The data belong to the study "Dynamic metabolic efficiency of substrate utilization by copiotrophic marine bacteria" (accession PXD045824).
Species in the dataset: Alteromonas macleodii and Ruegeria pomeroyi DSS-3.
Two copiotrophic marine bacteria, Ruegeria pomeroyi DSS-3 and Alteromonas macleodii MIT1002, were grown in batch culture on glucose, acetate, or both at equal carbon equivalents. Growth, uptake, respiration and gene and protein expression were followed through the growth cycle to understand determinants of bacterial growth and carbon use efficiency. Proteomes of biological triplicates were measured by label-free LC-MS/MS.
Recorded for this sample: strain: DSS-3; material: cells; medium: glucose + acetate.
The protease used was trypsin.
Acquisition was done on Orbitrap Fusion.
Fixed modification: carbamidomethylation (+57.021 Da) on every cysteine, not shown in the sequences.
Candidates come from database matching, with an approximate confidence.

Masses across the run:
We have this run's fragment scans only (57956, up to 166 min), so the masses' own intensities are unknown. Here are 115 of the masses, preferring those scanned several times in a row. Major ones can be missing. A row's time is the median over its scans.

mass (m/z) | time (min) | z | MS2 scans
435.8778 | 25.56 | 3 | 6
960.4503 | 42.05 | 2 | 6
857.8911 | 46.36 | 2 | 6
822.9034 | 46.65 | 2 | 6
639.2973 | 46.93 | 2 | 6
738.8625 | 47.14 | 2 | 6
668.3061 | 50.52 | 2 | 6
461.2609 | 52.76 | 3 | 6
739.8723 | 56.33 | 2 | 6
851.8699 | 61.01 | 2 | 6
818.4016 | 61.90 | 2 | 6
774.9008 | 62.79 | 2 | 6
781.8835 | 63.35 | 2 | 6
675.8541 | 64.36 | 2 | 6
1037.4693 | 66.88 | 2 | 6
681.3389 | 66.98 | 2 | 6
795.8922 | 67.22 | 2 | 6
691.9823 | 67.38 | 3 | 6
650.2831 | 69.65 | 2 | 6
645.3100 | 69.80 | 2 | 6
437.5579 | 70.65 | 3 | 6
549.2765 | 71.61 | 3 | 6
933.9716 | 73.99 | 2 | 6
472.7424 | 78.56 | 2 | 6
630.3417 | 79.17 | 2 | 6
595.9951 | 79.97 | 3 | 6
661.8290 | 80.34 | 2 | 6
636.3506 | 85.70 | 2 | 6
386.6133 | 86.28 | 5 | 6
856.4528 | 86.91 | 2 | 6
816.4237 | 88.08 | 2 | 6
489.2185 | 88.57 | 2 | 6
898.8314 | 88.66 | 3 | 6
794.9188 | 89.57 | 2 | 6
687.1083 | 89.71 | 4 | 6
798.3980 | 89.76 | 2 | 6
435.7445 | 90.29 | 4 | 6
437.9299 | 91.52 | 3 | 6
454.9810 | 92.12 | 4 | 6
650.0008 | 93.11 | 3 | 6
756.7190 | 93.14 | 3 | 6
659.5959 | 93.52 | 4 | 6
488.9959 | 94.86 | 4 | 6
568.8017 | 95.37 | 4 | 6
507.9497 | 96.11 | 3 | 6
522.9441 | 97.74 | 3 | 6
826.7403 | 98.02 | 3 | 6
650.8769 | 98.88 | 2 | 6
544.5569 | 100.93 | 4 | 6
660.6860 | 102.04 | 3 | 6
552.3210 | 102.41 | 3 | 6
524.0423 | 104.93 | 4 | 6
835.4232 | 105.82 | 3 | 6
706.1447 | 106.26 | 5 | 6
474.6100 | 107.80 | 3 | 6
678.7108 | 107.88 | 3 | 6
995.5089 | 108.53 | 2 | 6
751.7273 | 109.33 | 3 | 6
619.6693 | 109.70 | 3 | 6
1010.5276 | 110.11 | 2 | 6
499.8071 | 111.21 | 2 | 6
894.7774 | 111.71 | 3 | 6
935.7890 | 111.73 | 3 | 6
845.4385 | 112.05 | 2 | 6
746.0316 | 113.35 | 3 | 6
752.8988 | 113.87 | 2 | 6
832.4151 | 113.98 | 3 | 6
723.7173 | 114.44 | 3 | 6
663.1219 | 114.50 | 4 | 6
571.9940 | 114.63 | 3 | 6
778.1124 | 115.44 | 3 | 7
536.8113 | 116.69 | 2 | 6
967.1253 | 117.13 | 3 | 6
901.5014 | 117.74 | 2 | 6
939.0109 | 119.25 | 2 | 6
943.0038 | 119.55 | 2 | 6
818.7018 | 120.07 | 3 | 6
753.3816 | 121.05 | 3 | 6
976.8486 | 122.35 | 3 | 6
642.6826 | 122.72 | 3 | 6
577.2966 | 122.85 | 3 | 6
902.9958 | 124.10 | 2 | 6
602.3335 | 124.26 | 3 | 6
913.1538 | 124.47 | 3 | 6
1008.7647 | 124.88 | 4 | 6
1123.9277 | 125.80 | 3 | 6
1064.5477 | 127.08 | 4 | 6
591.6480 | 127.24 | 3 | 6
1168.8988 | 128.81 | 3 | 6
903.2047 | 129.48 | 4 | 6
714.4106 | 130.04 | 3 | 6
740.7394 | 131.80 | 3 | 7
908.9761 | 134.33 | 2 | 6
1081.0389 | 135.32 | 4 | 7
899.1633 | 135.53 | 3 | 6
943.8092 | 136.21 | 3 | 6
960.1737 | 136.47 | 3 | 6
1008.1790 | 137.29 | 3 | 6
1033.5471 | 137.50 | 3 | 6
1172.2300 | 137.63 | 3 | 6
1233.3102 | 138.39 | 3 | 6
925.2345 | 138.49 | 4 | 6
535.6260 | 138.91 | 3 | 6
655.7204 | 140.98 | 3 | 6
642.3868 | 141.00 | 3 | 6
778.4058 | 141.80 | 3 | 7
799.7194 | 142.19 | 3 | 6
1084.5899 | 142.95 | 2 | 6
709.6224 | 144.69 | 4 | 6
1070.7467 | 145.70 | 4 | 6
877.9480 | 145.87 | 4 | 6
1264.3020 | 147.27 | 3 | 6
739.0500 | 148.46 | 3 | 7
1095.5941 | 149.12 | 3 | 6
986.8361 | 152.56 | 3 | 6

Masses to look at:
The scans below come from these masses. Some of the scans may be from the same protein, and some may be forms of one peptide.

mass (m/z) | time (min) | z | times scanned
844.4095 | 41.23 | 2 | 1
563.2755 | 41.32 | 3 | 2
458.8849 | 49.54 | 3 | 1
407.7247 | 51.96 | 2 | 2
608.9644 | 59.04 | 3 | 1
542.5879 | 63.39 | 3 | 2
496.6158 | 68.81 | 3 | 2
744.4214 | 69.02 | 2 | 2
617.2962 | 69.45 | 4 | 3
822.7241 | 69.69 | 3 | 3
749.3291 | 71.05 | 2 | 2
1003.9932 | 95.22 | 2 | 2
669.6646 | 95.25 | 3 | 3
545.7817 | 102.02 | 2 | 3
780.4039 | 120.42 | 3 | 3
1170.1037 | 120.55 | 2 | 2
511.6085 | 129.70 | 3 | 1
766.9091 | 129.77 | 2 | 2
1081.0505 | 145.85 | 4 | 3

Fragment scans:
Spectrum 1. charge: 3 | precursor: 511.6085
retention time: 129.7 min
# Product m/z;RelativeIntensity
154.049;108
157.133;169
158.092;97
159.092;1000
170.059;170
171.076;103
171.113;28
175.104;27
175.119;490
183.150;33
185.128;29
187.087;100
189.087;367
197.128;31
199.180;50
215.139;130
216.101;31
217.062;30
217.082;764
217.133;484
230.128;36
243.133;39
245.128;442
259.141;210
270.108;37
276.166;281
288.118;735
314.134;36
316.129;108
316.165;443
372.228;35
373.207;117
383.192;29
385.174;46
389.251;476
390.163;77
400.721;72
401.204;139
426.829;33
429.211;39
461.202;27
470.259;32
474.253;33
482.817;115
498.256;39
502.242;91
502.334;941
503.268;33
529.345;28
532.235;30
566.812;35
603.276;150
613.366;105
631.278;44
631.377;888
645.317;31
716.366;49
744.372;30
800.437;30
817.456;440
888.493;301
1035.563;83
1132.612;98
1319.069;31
Ion assignments:
internal AI-28 157.13
y1-17 158.09
immonium W 159.09
y1 175.12
internal AI 185.13
a2 189.09
internal IT-18 197.13
internal IT 215.14
b2 217.08
internal PF-28 217.13
internal EL 243.13
internal PF 245.13
y2-17 259.14
b3-18 270.11
y2 276.17
b3 288.12
internal WE 316.13
internal PFA 316.17
y3-17 372.23
a4 373.21
b4-18 383.19
y3 389.25
y6-17^2+ 400.72
b4 401.20
internal WEL 429.21
a5 470.26
b5 498.26
internal PFAW 502.24
y4 502.33
y9^2+ 566.81
y5-18 613.37
y5 631.38
b7 716.37
internal PFAWEL 744.37
y6-17 800.44
y6 817.46
y7 888.49
y8 1035.56
y9 1132.61
Call: SEAIPFAWELITR, near certain

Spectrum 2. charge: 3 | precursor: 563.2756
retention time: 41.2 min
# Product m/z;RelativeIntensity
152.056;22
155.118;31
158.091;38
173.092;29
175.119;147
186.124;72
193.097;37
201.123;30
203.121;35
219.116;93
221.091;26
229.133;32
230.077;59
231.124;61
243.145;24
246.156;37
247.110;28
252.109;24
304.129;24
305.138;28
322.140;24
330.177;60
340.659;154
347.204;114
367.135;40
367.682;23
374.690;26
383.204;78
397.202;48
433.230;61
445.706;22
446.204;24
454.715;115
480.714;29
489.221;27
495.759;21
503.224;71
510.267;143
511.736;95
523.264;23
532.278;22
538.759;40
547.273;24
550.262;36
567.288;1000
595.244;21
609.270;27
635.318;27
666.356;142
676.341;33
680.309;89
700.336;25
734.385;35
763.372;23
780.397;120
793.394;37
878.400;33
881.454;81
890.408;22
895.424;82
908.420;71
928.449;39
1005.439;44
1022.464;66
Ion assignments:
a3 158.09
internal TA 173.09
y1 175.12
internal GK 186.12
internal GY-28 193.10
internal GY 221.09
internal ND 230.08
internal GGK 243.15
y2 246.16
internal HN 252.11
internal GYT-18 304.13
internal GYT 322.14
y3-17 330.18
b7^2+ 340.66
y3 347.20
internal HND 367.14
b8^2+ 397.20
b5-18 433.23
b9-18^2+ 445.71
b9-17^2+ 446.20
b9^2+ 454.72
b10-17^2+ 503.22
y4 510.27
b10^2+ 511.74
b6-18 547.27
y5-17 550.26
y5 567.29
y6 666.36
b7 680.31
y7-17 763.37
y7 780.40
b8 793.39
y8-17 878.40
b9-18 890.41
y8 895.42
b9 908.42
b10-17 1005.44
b10 1022.46
Call: AGGKHNDLDNVGYTAR, near certain

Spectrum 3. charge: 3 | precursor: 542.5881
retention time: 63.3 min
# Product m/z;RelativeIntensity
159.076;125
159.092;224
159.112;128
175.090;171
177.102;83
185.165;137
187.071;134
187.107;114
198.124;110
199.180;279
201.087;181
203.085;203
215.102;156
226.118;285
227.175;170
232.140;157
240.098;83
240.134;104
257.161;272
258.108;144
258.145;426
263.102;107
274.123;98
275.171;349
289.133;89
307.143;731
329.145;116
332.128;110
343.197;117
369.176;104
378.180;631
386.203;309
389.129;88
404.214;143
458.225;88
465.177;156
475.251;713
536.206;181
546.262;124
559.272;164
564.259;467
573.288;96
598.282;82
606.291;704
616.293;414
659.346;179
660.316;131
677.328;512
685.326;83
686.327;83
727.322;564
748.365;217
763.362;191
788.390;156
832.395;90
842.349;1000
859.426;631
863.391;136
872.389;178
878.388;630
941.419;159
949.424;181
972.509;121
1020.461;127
Ion assignments:
y2-18 257.16
internal DAA 258.11
y2-17 258.15
internal AAM 274.12
y2 275.17
internal AEQ 329.15
internal MAE 332.13
b3 343.20
y3-18 386.20
internal DTDG 389.13
y3 404.21
y4-17 458.23
y4 475.25
b5 559.27
b6-18 598.28
y5 606.29
b6 616.29
y6 677.33
y7 748.37
b7 763.36
y8 863.39
b8 878.39
b9 949.42
b10 1020.46
Call: KVDTDGFDAAMAEQK, near certain
Further peaks fit a co-eluting peptide: GSVDYWACK (2+), giving y2 307.14, y3 378.18, y4 564.26, y5 727.32, y6 842.35, y7 941.42

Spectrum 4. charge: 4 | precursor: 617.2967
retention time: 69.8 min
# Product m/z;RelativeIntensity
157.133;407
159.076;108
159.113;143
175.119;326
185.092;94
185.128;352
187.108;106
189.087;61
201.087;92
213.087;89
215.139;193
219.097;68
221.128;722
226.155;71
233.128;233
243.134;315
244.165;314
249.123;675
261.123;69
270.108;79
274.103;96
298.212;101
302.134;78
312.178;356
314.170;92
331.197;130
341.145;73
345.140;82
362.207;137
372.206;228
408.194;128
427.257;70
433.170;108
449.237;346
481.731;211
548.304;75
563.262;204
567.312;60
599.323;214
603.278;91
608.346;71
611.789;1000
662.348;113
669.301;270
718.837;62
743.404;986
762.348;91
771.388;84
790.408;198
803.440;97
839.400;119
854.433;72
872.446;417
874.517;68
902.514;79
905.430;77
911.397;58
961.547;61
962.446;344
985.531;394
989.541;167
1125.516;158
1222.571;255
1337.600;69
Ion assignments:
a2 157.13
internal AS 159.08
internal SV-28 159.11
y1 175.12
internal DP-28 185.09
b2 185.13
internal SV 187.11
internal TS 189.09
internal EA 201.09
internal DP 213.09
internal IE-28 215.14
internal PY-28 233.13
internal IE 243.13
internal PY 261.12
internal SAD 274.10
b3 298.21
internal SVD 302.13
y2 312.18
internal IEA 314.17
internal ASAD 345.14
y10^3+ 408.19
b4 427.26
internal DPYG 433.17
y3 449.24
y8^2+ 481.73
y4 548.30
y9^2+ 563.26
b6-18 567.31
y10-17^2+ 603.28
y10^2+ 611.79
y5 662.35
y11^2+ 669.30
y12^2+ 718.84
y13^2+ 762.35
b8 771.39
y6 790.41
y7 905.43
y8 962.45
y9 1125.52
y10 1222.57
y11 1337.60
Call: ALIEASADATSVDPYGDQNVHHR, near certain
Further peaks fit a co-eluting peptide: TFIEPTEQIR (2+), giving b2 249.12, b3 362.21, y6 743.40, y7 872.45, y8 985.53

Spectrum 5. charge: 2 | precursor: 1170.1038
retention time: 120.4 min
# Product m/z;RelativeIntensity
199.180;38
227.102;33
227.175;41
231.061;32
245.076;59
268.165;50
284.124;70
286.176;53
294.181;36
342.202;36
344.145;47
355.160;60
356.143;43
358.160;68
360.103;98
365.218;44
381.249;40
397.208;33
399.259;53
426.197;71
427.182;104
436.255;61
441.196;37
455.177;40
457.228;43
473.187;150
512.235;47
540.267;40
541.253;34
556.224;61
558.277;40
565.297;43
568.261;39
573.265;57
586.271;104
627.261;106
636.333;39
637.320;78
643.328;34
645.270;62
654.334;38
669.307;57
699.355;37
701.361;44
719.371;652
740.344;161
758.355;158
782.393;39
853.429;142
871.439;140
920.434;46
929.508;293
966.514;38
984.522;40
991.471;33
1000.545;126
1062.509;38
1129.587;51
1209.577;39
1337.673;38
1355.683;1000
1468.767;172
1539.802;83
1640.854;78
Ion assignments:
a2 199.18
internal PE 227.10
b2 227.18
internal DD 231.06
internal DE 245.08
internal LPG 268.17
internal PGE 284.12
internal LTA 286.18
y2 294.18
b3 342.20
internal LDD 344.15
internal PGEA 355.16
internal PEE 356.14
internal DEL 358.16
internal DDE 360.10
y3 365.22
internal LPGE 397.21
internal LTAL 399.26
internal PGEAA 426.20
internal PEEA 427.18
y4 436.26
b4 457.23
internal LDDE 473.19
a5 558.28
y5 565.30
b5-18 568.26
internal PGEAAF 573.27
b5 586.27
internal PEEAPL 637.32
b6 699.36
y7-18 701.36
y7 719.37
b7-18 782.39
b8-18 853.43
b8 871.44
y9 929.51
b9-18 966.51
b9 984.52
y10 1000.55
y11 1129.59
y13-18 1337.67
y13 1355.68
y14 1468.77
y15 1539.80
y16 1640.85
Call: LLDDELTALPEEAPLPGEAAFK, near certain

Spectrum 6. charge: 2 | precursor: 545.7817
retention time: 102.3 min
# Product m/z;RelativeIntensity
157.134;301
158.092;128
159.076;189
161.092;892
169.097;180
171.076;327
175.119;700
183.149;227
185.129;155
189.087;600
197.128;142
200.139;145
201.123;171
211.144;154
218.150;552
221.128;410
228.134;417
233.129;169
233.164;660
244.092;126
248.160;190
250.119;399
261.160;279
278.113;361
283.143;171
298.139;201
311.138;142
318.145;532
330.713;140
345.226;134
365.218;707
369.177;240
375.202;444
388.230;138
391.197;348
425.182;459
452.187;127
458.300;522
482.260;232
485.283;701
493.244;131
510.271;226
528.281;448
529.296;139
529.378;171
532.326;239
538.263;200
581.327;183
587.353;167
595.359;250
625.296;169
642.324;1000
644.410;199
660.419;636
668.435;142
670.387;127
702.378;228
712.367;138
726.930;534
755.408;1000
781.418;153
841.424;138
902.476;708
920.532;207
Ion assignments:
a2 161.09
b2-18 171.08
b2 189.09
y2-18 200.14
y2-17 201.12
y2 218.15
b3-18 318.15
y3 365.22
internal FLN 375.20
internal LNY 391.20
internal NYF 425.18
y4-18 510.27
y4 528.28
internal FLNY 538.26
y5-17 625.30
y5 642.32
y6 755.41
y7 902.48
Call: STFLNYFAK, near certain

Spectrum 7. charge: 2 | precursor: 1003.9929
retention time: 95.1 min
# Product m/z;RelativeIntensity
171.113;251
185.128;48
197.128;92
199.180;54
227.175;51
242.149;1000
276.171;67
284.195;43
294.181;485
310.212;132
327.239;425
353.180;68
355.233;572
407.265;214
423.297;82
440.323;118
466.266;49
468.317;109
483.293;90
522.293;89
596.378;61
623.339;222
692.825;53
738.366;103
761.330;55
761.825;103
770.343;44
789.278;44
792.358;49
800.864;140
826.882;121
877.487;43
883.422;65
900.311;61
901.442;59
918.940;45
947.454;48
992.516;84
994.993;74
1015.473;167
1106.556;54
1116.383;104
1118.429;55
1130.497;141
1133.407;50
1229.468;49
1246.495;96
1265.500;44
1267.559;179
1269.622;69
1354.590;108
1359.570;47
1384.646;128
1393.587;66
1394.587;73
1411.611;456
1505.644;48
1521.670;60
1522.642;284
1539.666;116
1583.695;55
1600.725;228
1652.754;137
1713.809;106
Ion assignments:
b2 171.11
internal AL 185.13
internal LL-28 199.18
internal LL 227.18
b3 242.15
y2-18 276.17
y2 294.18
a4 327.24
b4 355.23
y3 407.27
a5 440.32
b5 468.32
y4 522.29
b6 596.38
y5 623.34
b13^2+ 692.83
y6 738.37
y13-18^2+ 761.33
y13-17^2+ 761.83
y13^2+ 770.34
b15-17^2+ 792.36
b15^2+ 800.86
y14^2+ 826.88
b9 877.49
y15^2+ 883.42
y16^2+ 918.94
y17^2+ 947.45
b10 992.52
parent-18^2+ 994.99
y8 1015.47
b11 1106.56
y9 1130.50
y10 1267.56
b12 1269.62
y11 1354.59
b13 1384.65
y12-17 1394.59
y12 1411.61
y13-18 1521.67
y13-17 1522.64
y13 1539.67
b15-17 1583.70
b15 1600.73
y14 1652.75
b16 1713.81
Call: IGALLQGSHDNYDTDLFK, near certain

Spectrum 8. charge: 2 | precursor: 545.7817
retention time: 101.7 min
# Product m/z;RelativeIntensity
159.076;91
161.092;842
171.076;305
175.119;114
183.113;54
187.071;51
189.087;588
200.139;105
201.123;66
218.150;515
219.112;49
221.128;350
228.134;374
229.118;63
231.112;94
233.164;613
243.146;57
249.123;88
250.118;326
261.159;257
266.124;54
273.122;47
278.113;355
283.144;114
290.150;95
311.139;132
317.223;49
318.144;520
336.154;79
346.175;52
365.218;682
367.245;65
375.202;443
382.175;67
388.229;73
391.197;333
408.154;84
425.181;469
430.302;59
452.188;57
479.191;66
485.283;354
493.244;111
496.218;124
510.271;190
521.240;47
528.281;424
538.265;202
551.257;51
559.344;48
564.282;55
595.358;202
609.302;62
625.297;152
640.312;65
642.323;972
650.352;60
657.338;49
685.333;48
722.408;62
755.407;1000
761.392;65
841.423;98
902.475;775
The same precursor as scan 6. Recurring here: that scan's b2, y2, y3, y4, y5, y6 and y7.
Ion assignments:
a2 161.09
b2-18 171.08
b2 189.09
y2-18 200.14
y2-17 201.12
y2 218.15
internal FA 219.11
internal TF-28 221.13
internal LN 228.13
internal TF-18 231.11
internal FL-28 233.16
internal TF 249.12
internal NY-28 250.12
internal FL 261.16
internal NY 278.11
internal YF-28 283.14
internal YF 311.14
b3-18 318.14
b3 336.15
y3 365.22
internal FLN 375.20
internal YFA 382.18
internal LNY 391.20
internal NYF 425.18
internal NYFA 496.22
y4-18 510.27
y4 528.28
internal FLNY 538.27
y5-17 625.30
y5 642.32
y6 755.41
y7 902.48
Call: STFLNYFAK, near certain
Further peaks fit a co-eluting peptide: DAGAHVLGLKDMAGLLKPAAAR (4+), giving y1 175.12, b2 187.07, y4 388.23, b5 452.19, y5 485.28, b6 551.26

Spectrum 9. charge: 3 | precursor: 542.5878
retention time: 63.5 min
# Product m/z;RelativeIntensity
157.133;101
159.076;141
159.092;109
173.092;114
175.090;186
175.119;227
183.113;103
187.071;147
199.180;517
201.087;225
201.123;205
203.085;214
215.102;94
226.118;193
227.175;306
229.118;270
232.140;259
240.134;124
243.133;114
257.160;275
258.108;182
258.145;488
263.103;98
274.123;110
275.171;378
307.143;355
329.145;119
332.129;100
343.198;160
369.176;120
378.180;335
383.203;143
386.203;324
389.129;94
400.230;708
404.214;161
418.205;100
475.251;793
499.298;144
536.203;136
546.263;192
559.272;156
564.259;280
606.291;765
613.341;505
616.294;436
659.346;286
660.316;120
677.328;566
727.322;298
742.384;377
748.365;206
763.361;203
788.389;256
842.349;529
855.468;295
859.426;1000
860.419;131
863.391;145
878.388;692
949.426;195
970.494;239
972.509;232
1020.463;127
Same precursor as scan 3 and at about the same time. The peaks in common include scan 3's b10, y2, y3, y4, y5, y6, y7 and y8.
Ion assignments:
y2-18 257.16
internal DAA 258.11
y2-17 258.15
internal AAM 274.12
y2 275.17
internal AEQ 329.15
internal MAE 332.13
b3 343.20
y3-18 386.20
internal DTDG 389.13
y3 404.21
y4 475.25
b5 559.27
y5 606.29
b6 616.29
y6 677.33
y7 748.37
b7 763.36
y8 863.39
b8 878.39
b9 949.43
b10 1020.46
Call: KVDTDGFDAAMAEQK, near certain
Further peaks fit a co-eluting peptide: GSVDYWACK (2+), giving y2 307.14, y3 378.18, y4 564.26, y5 727.32, y6 842.35

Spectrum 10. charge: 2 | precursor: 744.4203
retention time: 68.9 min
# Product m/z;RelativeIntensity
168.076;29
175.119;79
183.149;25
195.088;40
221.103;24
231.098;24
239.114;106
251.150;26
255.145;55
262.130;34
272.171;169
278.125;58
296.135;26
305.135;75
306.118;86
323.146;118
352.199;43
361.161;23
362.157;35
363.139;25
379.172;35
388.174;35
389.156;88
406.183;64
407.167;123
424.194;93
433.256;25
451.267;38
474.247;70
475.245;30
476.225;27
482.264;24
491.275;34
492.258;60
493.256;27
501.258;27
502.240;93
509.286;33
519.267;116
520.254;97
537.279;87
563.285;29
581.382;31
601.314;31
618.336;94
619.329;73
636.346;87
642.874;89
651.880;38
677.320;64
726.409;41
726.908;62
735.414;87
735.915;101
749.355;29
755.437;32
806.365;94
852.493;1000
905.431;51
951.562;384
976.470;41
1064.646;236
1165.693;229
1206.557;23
Ion assignments:
b2-18 168.08
y1 175.12
internal GH 195.09
internal HT-18 221.10
internal HT 239.11
y2-17 255.15
y2 272.17
internal GHT-18 278.13
internal GHT 296.14
b3-18 305.14
b3-17 306.12
b3 323.15
b4-18 406.18
b4-17 407.17
b4 424.19
internal HTIV 451.27
internal PSSPL 482.26
a5 509.29
b5-18 519.27
b5-17 520.25
b5 537.28
y5 581.38
b6-18 618.34
b6 636.35
y12-18^2+ 642.87
y12^2+ 651.88
parent-18^2+ 735.41
parent-18^2+ 13C 735.92
y7 755.44
y8 852.49
y9 951.56
y10 1064.65
y11 1165.69
Call: QGHTIVPSSPLVPR, near certain
Further peaks fit a co-eluting peptide: LHTGPENFETEAVENGTTER (3+), giving b2 251.15, b3 352.20, y6 677.32, b7 749.36, y7 806.37, y8 905.43, y9 976.47, y11 1206.56

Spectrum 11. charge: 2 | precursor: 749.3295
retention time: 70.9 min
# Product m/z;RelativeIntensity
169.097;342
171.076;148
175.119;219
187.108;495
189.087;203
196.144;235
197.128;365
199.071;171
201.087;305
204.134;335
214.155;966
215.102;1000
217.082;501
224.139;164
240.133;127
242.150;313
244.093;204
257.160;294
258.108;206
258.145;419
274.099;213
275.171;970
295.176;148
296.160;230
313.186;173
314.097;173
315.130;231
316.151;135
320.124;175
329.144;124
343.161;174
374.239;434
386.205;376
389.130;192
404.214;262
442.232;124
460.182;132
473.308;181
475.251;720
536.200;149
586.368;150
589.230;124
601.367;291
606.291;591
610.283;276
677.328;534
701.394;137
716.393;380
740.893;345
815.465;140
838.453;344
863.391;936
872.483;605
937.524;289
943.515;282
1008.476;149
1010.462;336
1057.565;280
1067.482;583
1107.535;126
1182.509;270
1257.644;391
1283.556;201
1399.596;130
Relative to scan 9, the neutral mass is about 128.10 Da lighter. The peaks in common include that scan's y2, y3, y4, y5, y6 and y8. Moved by the same mass: that scan's b3 to 215.10 (b2 here).
Ion assignments:
a2 187.11
b2 215.10
y2-18 257.16
internal DAA 258.11
y2-17 258.15
y2 275.17
b3 316.15
internal DGF 320.12
internal AEQ 329.14
y3-18 386.21
internal DTDG 389.13
y3 404.21
internal MAEQ 460.18
y4 475.25
y5 606.29
y6 677.33
y8 863.39
y9 1010.46
y10 1067.48
y11 1182.51
y12 1283.56
Call: VDTDGFDAAMAEQK, near certain
Further peaks fit a co-eluting peptide: QIAENAGVDGAVVAGK (2+), giving y2 204.13, b2 242.15, b3 313.19, y4 374.24, b4 442.23, y5 473.31, y7 601.37, y8 716.39, y9 815.47, y10 872.48, y11 943.52, y12 1057.57, y14 1257.64

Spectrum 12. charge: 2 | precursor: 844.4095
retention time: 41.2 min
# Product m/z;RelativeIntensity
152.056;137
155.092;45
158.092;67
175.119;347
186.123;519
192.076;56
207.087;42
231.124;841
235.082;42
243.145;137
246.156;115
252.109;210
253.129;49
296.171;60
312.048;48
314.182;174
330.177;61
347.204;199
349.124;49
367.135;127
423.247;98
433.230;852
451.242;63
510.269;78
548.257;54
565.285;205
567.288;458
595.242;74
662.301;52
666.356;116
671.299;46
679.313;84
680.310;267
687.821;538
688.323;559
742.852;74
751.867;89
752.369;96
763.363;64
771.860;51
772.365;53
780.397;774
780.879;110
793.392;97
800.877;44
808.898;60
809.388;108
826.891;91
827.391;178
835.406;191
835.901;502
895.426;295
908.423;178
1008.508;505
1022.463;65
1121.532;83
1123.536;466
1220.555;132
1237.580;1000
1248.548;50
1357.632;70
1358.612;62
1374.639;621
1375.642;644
The same neutral mass as scan 2, at another charge and at about the same time. Recurring here: that scan's y1, y2, y3, y4, y5, y6, y7 and y8.
Ion assignments:
a3 158.09
y1 175.12
internal GK 186.12
internal GGK 243.15
y2 246.16
internal HN 252.11
b4-18 296.17
b4 314.18
y3-17 330.18
y3 347.20
internal HND 367.14
a5 423.25
b5-18 433.23
b5 451.24
y4 510.27
b6-17 548.26
b6 565.29
y5 567.29
b7-18 662.30
y6 666.36
y12-17^2+ 679.31
b7 680.31
y12^2+ 687.82
y12^2+ 13C 688.32
y13^2+ 751.87
y13^2+ 13C 752.37
y14-17^2+ 771.86
y14-17^2+ 13C 772.37
y7 780.40
b8 793.39
y15^2+ 808.90
parent-18^2+ 835.41
parent-17^2+ 835.90
y8 895.43
b9 908.42
y9 1008.51
b10 1022.46
b11 1121.53
y10 1123.54
y11-17 1220.56
y11 1237.58
y12 1374.64
y12 13C 1375.64
Call: AGGKHNDLDNVGYTAR, near certain

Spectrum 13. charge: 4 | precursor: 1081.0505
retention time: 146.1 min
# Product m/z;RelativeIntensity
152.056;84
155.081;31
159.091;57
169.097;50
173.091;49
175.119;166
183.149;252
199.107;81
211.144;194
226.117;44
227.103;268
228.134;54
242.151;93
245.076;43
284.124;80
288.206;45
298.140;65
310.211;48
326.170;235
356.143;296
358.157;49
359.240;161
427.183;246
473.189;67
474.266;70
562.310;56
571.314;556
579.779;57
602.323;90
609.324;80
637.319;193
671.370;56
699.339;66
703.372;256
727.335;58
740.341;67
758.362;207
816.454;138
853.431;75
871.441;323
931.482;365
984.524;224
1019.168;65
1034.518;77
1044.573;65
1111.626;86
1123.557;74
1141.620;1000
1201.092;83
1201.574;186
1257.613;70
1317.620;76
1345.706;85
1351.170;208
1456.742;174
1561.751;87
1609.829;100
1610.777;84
Ion assignments:
internal PG 155.08
internal AP 169.10
internal TA 173.09
y1 175.12
internal LP-28 183.15
internal PE-28 199.11
internal LP 211.14
internal PE 227.10
internal DE 245.08
internal PGE 284.12
y2 288.21
internal EAP 298.14
internal PLD 326.17
internal PEE 356.14
y3 359.24
internal PEEA 427.18
internal LDDE 473.19
y4 474.27
y10-18^2+ 562.31
y10^2+ 571.31
y5 602.32
internal PEEAPL 637.32
y6 703.37
y7 816.45
b8-18 853.43
b8 871.44
y8 931.48
b9 984.52
y9 1044.57
y10 1141.62
y21-17^2+ 1201.09
y12 1345.71
y24^2+ 1351.17
y14 1609.83
Call: LLDDELTALPEEAPLPGEAAFKLYDTYGFPLDLTQDALR, very likely

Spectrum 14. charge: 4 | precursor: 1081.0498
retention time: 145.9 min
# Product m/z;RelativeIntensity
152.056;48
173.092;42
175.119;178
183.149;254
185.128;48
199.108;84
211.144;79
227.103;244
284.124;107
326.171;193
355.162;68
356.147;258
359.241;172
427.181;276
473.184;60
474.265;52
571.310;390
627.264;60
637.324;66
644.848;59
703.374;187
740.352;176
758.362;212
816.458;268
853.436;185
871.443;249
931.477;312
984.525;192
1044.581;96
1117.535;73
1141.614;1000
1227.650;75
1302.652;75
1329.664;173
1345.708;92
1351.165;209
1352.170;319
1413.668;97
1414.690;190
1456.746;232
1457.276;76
Same precursor as scan 13 and at about the same time. Shared peaks include scan 13's y6, y7, y8, y9, y10, y10^2+, y12 and y24^2+.
Ion assignments:
internal TA 173.09
y1 175.12
internal LP-28 183.15
internal AL 185.13
internal PE-28 199.11
internal LP 211.14
internal PE 227.10
internal PGE 284.12
internal PLD 326.17
internal PGEA 355.16
internal PEE 356.15
y3 359.24
internal PEEA 427.18
internal LDDE 473.18
y4 474.27
y10^2+ 571.31
y11^2+ 644.85
y6 703.37
y7 816.46
b8-18 853.44
b8 871.44
y8 931.48
b9 984.53
y9 1044.58
y10 1141.61
y23^2+ 1302.65
y12 1345.71
y24^2+ 1351.17
Call: LLDDELTALPEEAPLPGEAAFKLYDTYGFPLDLTQDALR, very likely

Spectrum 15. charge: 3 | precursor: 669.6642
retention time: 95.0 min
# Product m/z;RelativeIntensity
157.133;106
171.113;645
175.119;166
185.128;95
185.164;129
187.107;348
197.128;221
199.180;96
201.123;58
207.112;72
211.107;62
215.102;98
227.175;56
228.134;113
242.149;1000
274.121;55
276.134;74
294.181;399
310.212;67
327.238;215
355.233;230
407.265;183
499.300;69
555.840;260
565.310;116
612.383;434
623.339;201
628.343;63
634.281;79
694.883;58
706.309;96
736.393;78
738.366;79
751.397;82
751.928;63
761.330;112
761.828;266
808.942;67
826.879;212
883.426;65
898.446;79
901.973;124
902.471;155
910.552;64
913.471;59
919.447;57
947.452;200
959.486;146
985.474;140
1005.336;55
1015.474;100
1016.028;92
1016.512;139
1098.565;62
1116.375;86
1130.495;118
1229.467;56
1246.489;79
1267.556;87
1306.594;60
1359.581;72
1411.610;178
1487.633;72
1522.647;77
Same neutral mass as scan 7, at another charge and at about the same time. Shared peaks include scan 7's y6, y8, y9, y10, y12, y14^2+, y15^2+ and y17^2+.
Ion assignments:
internal AL-28 157.13
b2 171.11
internal AL 185.13
internal LL-28 199.18
internal LL 227.18
b3 242.15
y2 294.18
a4 327.24
b4 355.23
y3 407.27
y5 623.34
y10^2+ 634.28
y12^2+ 706.31
y6 738.37
y13-18^2+ 761.33
y13-17^2+ 761.83
y14^2+ 826.88
y15^2+ 883.43
y17^2+ 947.45
y8 1015.47
y9 1130.50
y10 1267.56
y12 1411.61
y13-17 1522.65
Call: IGALLQGSHDNYDTDLFK, near certain

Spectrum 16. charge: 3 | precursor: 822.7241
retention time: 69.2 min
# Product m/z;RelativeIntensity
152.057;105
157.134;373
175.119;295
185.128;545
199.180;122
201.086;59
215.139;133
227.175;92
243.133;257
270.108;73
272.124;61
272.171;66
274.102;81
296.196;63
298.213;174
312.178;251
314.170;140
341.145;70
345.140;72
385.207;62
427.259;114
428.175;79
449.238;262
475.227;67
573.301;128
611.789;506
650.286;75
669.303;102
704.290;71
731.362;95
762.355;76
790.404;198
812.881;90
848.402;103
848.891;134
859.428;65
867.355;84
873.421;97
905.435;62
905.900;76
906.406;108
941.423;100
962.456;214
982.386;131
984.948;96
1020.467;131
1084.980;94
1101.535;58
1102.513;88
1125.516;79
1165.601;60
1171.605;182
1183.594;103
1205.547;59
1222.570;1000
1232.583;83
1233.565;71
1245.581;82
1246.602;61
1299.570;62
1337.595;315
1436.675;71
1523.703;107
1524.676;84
Same neutral mass as scan 4, at another charge. Shared peaks include scan 4's y7, y8, y9, y10, y10^2+, y11, y11^2+ and y13^2+.
Ion assignments:
a2 157.13
y1 175.12
b2 185.13
internal LI-28 199.18
internal EA 201.09
internal IE-28 215.14
internal LI 227.18
internal IE 243.13
internal SAD 274.10
b3 298.21
y2 312.18
internal IEA 314.17
internal ASAD 345.14
b4 427.26
y3 449.24
y10^2+ 611.79
y11^2+ 669.30
y13^2+ 762.36
y6 790.40
y14^2+ 812.88
y15^2+ 848.40
y7 905.44
y16^2+ 905.90
y16^2+ 13C 906.41
y17^2+ 941.42
y8 962.46
y18^2+ 984.95
y19^2+ 1020.47
y20^2+ 1084.98
y9 1125.52
y10-17 1205.55
y10 1222.57
y11 1337.60
y12 1436.68
y13 1523.70
Call: ALIEASADATSVDPYGDQNVHHR, near certain

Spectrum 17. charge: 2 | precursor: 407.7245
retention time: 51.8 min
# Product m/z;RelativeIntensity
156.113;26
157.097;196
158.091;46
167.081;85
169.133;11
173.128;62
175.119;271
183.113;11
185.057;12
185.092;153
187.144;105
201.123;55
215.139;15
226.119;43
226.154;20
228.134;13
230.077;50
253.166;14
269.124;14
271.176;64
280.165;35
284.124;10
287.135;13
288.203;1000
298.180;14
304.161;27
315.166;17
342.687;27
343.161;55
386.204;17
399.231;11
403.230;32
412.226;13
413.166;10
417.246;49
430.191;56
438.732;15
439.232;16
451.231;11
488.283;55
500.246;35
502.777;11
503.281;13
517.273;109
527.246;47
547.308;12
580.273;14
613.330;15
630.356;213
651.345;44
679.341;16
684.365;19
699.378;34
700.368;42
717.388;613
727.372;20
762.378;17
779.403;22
Ion assignments:
a2 157.10
y1-17 158.09
b2-18 167.08
internal SL-28 173.13
y1 175.12
internal SL-18 183.11
b2 185.09
internal SL 201.12
internal LN 228.13
internal ND 230.08
y2-17 271.18
b3-18 280.17
y2 288.20
internal SLN 315.17
internal LND 343.16
y3-17 386.20
y3 403.23
internal SLND 430.19
y4-17 500.25
y4 517.27
b5 527.25
y5-17 613.33
y5 630.36
y6-18 699.38
y6-17 700.37
y6 717.39
Call: PSLNDIR, near certain
Further peaks fit a co-eluting peptide: TIKPQYALER (3+), giving b2 215.14, y2 304.16, y3 417.25, y4 488.28, y5 651.35, y6 779.40

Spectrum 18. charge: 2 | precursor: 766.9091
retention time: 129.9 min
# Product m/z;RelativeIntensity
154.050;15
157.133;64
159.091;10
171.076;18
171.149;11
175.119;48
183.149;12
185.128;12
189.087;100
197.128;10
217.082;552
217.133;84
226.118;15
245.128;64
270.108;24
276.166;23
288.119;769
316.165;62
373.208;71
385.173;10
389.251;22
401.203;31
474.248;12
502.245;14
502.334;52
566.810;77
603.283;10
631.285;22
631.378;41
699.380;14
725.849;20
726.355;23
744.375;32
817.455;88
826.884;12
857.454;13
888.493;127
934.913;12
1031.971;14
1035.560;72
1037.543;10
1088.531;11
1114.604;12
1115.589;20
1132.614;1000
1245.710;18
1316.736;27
Same neutral mass as scan 1, in a different charge state and at about the same time. Recurring here: that scan's y3, y4, y5, y6, y7, y8, y9 and y9^2+.
Ion assignments:
internal AI-28 157.13
immonium W 159.09
y1 175.12
internal AI 185.13
a2 189.09
b2 217.08
internal PF-28 217.13
internal PF 245.13
b3-18 270.11
y2 276.17
b3 288.12
internal PFA 316.17
a4 373.21
y3 389.25
b4 401.20
internal PFAW 502.25
y4 502.33
y9^2+ 566.81
internal PFAWE 631.29
y5 631.38
internal PFAWEL 744.38
y6 817.46
y7 888.49
y8 1035.56
y9-18 1114.60
y9-17 1115.59
y9 1132.61
y11 1316.74
Call: SEAIPFAWELITR, near certain

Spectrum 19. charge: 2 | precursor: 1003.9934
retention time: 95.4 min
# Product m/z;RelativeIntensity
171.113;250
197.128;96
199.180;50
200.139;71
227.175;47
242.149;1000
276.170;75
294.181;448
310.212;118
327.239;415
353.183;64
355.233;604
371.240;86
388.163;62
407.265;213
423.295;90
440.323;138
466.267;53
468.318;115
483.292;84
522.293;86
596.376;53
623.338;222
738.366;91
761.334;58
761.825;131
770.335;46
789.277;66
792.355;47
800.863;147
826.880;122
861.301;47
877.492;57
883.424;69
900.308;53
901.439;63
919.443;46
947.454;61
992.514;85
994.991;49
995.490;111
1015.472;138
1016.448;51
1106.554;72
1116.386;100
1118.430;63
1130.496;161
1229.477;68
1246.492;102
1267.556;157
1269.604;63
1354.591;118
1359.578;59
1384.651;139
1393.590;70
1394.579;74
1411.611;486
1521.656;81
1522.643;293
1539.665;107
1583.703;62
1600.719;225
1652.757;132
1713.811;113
The same precursor as scan 7 and at about the same time. Shared peaks include scan 7's y11, y12, y13, y13^2+, y14, y14^2+, y15^2+ and y17^2+.
Ion assignments:
b2 171.11
internal LL-28 199.18
internal LL 227.18
b3 242.15
y2-18 276.17
y2 294.18
a4 327.24
b4 355.23
y3 407.27
a5 440.32
b5 468.32
y4 522.29
b6 596.38
y5 623.34
y6 738.37
y13-18^2+ 761.33
y13-17^2+ 761.83
y13^2+ 770.34
b15-17^2+ 792.36
b15^2+ 800.86
y14^2+ 826.88
b9 877.49
y15^2+ 883.42
y17^2+ 947.45
b10 992.51
parent-18^2+ 994.99
parent-17^2+ 995.49
y8 1015.47
b11 1106.55
y9 1130.50
y10 1267.56
y11 1354.59
b13 1384.65
y12-18 1393.59
y12-17 1394.58
y12 1411.61
y13-18 1521.66
y13-17 1522.64
y13 1539.67
b15-17 1583.70
b15 1600.72
y14 1652.76
b16 1713.81
Call: IGALLQGSHDNYDTDLFK, near certain

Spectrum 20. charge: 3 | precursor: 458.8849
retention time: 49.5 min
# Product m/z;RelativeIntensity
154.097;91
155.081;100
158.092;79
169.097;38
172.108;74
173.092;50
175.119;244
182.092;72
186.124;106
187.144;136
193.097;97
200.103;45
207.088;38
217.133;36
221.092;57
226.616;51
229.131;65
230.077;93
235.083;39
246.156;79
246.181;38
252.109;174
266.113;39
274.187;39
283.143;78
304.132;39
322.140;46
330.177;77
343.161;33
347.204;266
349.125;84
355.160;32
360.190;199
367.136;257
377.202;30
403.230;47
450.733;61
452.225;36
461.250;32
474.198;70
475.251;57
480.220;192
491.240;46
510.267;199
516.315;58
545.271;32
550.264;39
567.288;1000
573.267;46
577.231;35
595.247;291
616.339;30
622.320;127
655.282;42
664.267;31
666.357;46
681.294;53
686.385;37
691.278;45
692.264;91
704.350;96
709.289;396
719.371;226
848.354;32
Compared with scan 12, the neutral mass is about 313.17 Da lighter. Recurring here: that scan's y1, y2, y3, y4, y5 and y6. Moved by the same mass: scan 12's b6 to 252.11 (b2 here), b7 to 367.14 (b3 here), b8 to 480.22 (b4 here), b9 to 595.25 (b5 here), b10 to 709.29 (b6 here).
Ion assignments:
internal TA-18 155.08
y1-17 158.09
internal TA 173.09
y1 175.12
internal GY-28 193.10
internal GY 221.09
y2-17 229.13
internal ND 230.08
b2-17 235.08
y2 246.16
b2 252.11
internal GYT-18 304.13
internal GYT 322.14
y3-17 330.18
internal NDL 343.16
y3 347.20
b3-18 349.13
b3 367.14
a4 452.23
b4 480.22
y4 510.27
y5-17 550.26
y5 567.29
b5-18 577.23
b5 595.25
y6 666.36
a6 681.29
b6-18 691.28
b6-17 692.26
b6 709.29
b8-17 848.35
Call: HNDLDNVGYTAR, near certain

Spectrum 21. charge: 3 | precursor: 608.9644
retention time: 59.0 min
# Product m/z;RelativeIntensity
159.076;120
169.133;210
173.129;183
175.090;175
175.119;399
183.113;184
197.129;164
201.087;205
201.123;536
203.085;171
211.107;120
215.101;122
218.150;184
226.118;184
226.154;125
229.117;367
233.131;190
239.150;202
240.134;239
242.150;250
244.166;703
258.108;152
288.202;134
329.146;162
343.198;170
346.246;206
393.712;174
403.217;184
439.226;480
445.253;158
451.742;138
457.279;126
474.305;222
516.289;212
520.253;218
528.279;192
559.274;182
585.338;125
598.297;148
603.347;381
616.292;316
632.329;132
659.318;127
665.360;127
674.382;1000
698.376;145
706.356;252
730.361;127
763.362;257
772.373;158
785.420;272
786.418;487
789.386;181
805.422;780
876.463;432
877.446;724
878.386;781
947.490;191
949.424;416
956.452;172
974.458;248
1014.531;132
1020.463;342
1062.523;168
Relative to scan 3, this peptide measures about 199.13 Da heavier. Recurring here: that scan's b3, b5, b6, b7, b8, b9 and b10. Shifted by that mass: scan 3's y2 to 474.31 (y4 here), y3 to 603.35 (y5 here), y4 to 674.38 (y6 here), y5 to 805.42 (y7 here), y6 to 876.46 (y8 here).
Ion assignments:
internal AM-28 175.09
internal AE 201.09
y2-17 201.12
internal AM 203.09
internal VD 215.10
y2 218.15
internal EQ 258.11
internal AEQ 329.15
b3 343.20
y3 346.25
y7^2+ 403.22
y4-17 457.28
y4 474.31
b5 559.27
y5-18 585.34
y5 603.35
b6 616.29
y6 674.38
b7 763.36
y7 805.42
y8 876.46
b8 878.39
y9 947.49
b9 949.42
b10 1020.46
y10 1062.52
Call: KVDTDGFDAAMAEQKAK, near certain

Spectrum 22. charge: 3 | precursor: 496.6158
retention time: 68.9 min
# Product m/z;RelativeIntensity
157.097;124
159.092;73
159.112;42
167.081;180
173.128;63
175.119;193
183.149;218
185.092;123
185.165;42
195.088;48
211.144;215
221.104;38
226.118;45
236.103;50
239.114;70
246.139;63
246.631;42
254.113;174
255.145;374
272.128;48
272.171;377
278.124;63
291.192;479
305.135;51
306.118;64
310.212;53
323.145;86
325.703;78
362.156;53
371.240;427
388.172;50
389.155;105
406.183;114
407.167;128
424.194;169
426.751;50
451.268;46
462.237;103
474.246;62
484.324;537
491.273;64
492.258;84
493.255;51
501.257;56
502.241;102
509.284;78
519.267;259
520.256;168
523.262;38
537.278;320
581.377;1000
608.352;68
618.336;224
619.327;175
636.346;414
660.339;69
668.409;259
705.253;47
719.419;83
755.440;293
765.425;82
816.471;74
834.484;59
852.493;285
The same neutral mass as scan 10, in a different charge state and at about the same time. The peaks in common include that scan's b4, b5, b6, y1, y2, y5, y7 and y8.
Ion assignments:
internal PS-28 157.10
internal PS-18 167.08
y1 175.12
internal PL-28 183.15
internal PS 185.09
internal GH 195.09
internal PL 211.14
internal HT-18 221.10
internal HT 239.11
y2-17 255.15
y2 272.17
y5^2+ 291.19
b3-18 305.14
b3-17 306.12
internal IVP 310.21
b3 323.15
y6-18^2+ 325.70
y3 371.24
b4-18 406.18
b4-17 407.17
b4 424.19
y8^2+ 426.75
internal HTIV 451.27
y4 484.32
a5 509.28
b5-18 519.27
b5-17 520.26
b5 537.28
y5 581.38
a6 608.35
b6-18 618.34
b6 636.35
y6 668.41
y7 755.44
y8-18 834.48
y8 852.49
Call: QGHTIVPSSPLVPR, near certain

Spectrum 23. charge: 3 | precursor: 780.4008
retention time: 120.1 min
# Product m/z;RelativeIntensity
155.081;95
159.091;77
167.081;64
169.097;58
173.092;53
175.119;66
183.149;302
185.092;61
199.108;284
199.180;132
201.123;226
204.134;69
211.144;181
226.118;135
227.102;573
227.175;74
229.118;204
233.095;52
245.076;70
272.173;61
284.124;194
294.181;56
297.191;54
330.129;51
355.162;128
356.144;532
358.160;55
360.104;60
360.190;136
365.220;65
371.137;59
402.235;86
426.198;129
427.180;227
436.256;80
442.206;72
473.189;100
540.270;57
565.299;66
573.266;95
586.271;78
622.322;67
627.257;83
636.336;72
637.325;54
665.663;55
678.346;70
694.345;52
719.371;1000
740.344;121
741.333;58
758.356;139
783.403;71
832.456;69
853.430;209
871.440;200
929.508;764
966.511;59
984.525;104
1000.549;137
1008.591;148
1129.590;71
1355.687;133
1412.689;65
The same neutral mass as scan 5, in a different charge state and at about the same time. Recurring here: scan 5's y3, y4, y5, y7, y9, y10, y11 and y13.
Ion assignments:
a2 199.18
b2 227.18
internal PGE 284.12
y2 294.18
internal EEA 330.13
internal PGEA 355.16
internal PEE 356.14
internal DEL 358.16
internal DDE 360.10
y7^2+ 360.19
y3 365.22
internal PGEAA 426.20
internal PEEA 427.18
y4 436.26
internal LDDE 473.19
y5 565.30
internal PGEAAF 573.27
b5 586.27
y6 622.32
y13^2+ 678.35
y7 719.37
y8 832.46
b8-18 853.43
b8 871.44
y9 929.51
b9-18 966.51
b9 984.53
y10 1000.55
y11 1129.59
y13 1355.69
Call: LLDDELTALPEEAPLPGEAAFK, very likely

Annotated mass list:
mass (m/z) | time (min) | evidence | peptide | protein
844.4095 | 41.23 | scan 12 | AGGKHNDLDNVGYTAR | alaS
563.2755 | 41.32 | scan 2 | AGGKHNDLDNVGYTAR | alaS
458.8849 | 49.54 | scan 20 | HNDLDNVGYTAR | alaS
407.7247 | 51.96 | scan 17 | PSLNDIR | alaS
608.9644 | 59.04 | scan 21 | KVDTDGFDAAMAEQKAK | alaS
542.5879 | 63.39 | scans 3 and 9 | KVDTDGFDAAMAEQK | alaS
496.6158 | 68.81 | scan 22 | QGHTIVPSSPLVPR | alaS
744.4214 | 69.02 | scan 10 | QGHTIVPSSPLVPR | alaS
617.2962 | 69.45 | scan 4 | ALIEASADATSVDPYGDQNVHHR | alaS
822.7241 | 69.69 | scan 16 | ALIEASADATSVDPYGDQNVHHR | alaS
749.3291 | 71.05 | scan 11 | VDTDGFDAAMAEQK | alaS
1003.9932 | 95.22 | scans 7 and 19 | IGALLQGSHDNYDTDLFK | alaS
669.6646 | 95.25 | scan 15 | IGALLQGSHDNYDTDLFK | alaS
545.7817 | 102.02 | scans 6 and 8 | STFLNYFAK | alaS
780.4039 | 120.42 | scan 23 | LLDDELTALPEEAPLPGEAAFK | alaS
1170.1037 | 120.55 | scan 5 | LLDDELTALPEEAPLPGEAAFK | alaS
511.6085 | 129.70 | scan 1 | SEAIPFAWELITR | alaS
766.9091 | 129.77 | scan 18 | SEAIPFAWELITR | alaS
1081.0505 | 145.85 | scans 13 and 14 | LLDDELTALPEEAPLPGEAAFKLYDTYGFPLDLTQDALR | alaS

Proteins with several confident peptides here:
- Scans 1, 2, 3, 4, 5, 6, 7, 8, 9, 10, 11, 12, 13, 14, 15, 16, 17, 18, 19, 20, 21, 22 and 23: 13 peptides of Alanine--tRNA ligase (alaS, Q5LRU1). These scans cover residues 2-31, 70-85, 104-116, 233-273, 368-406 and 411-427 of its 890 residues.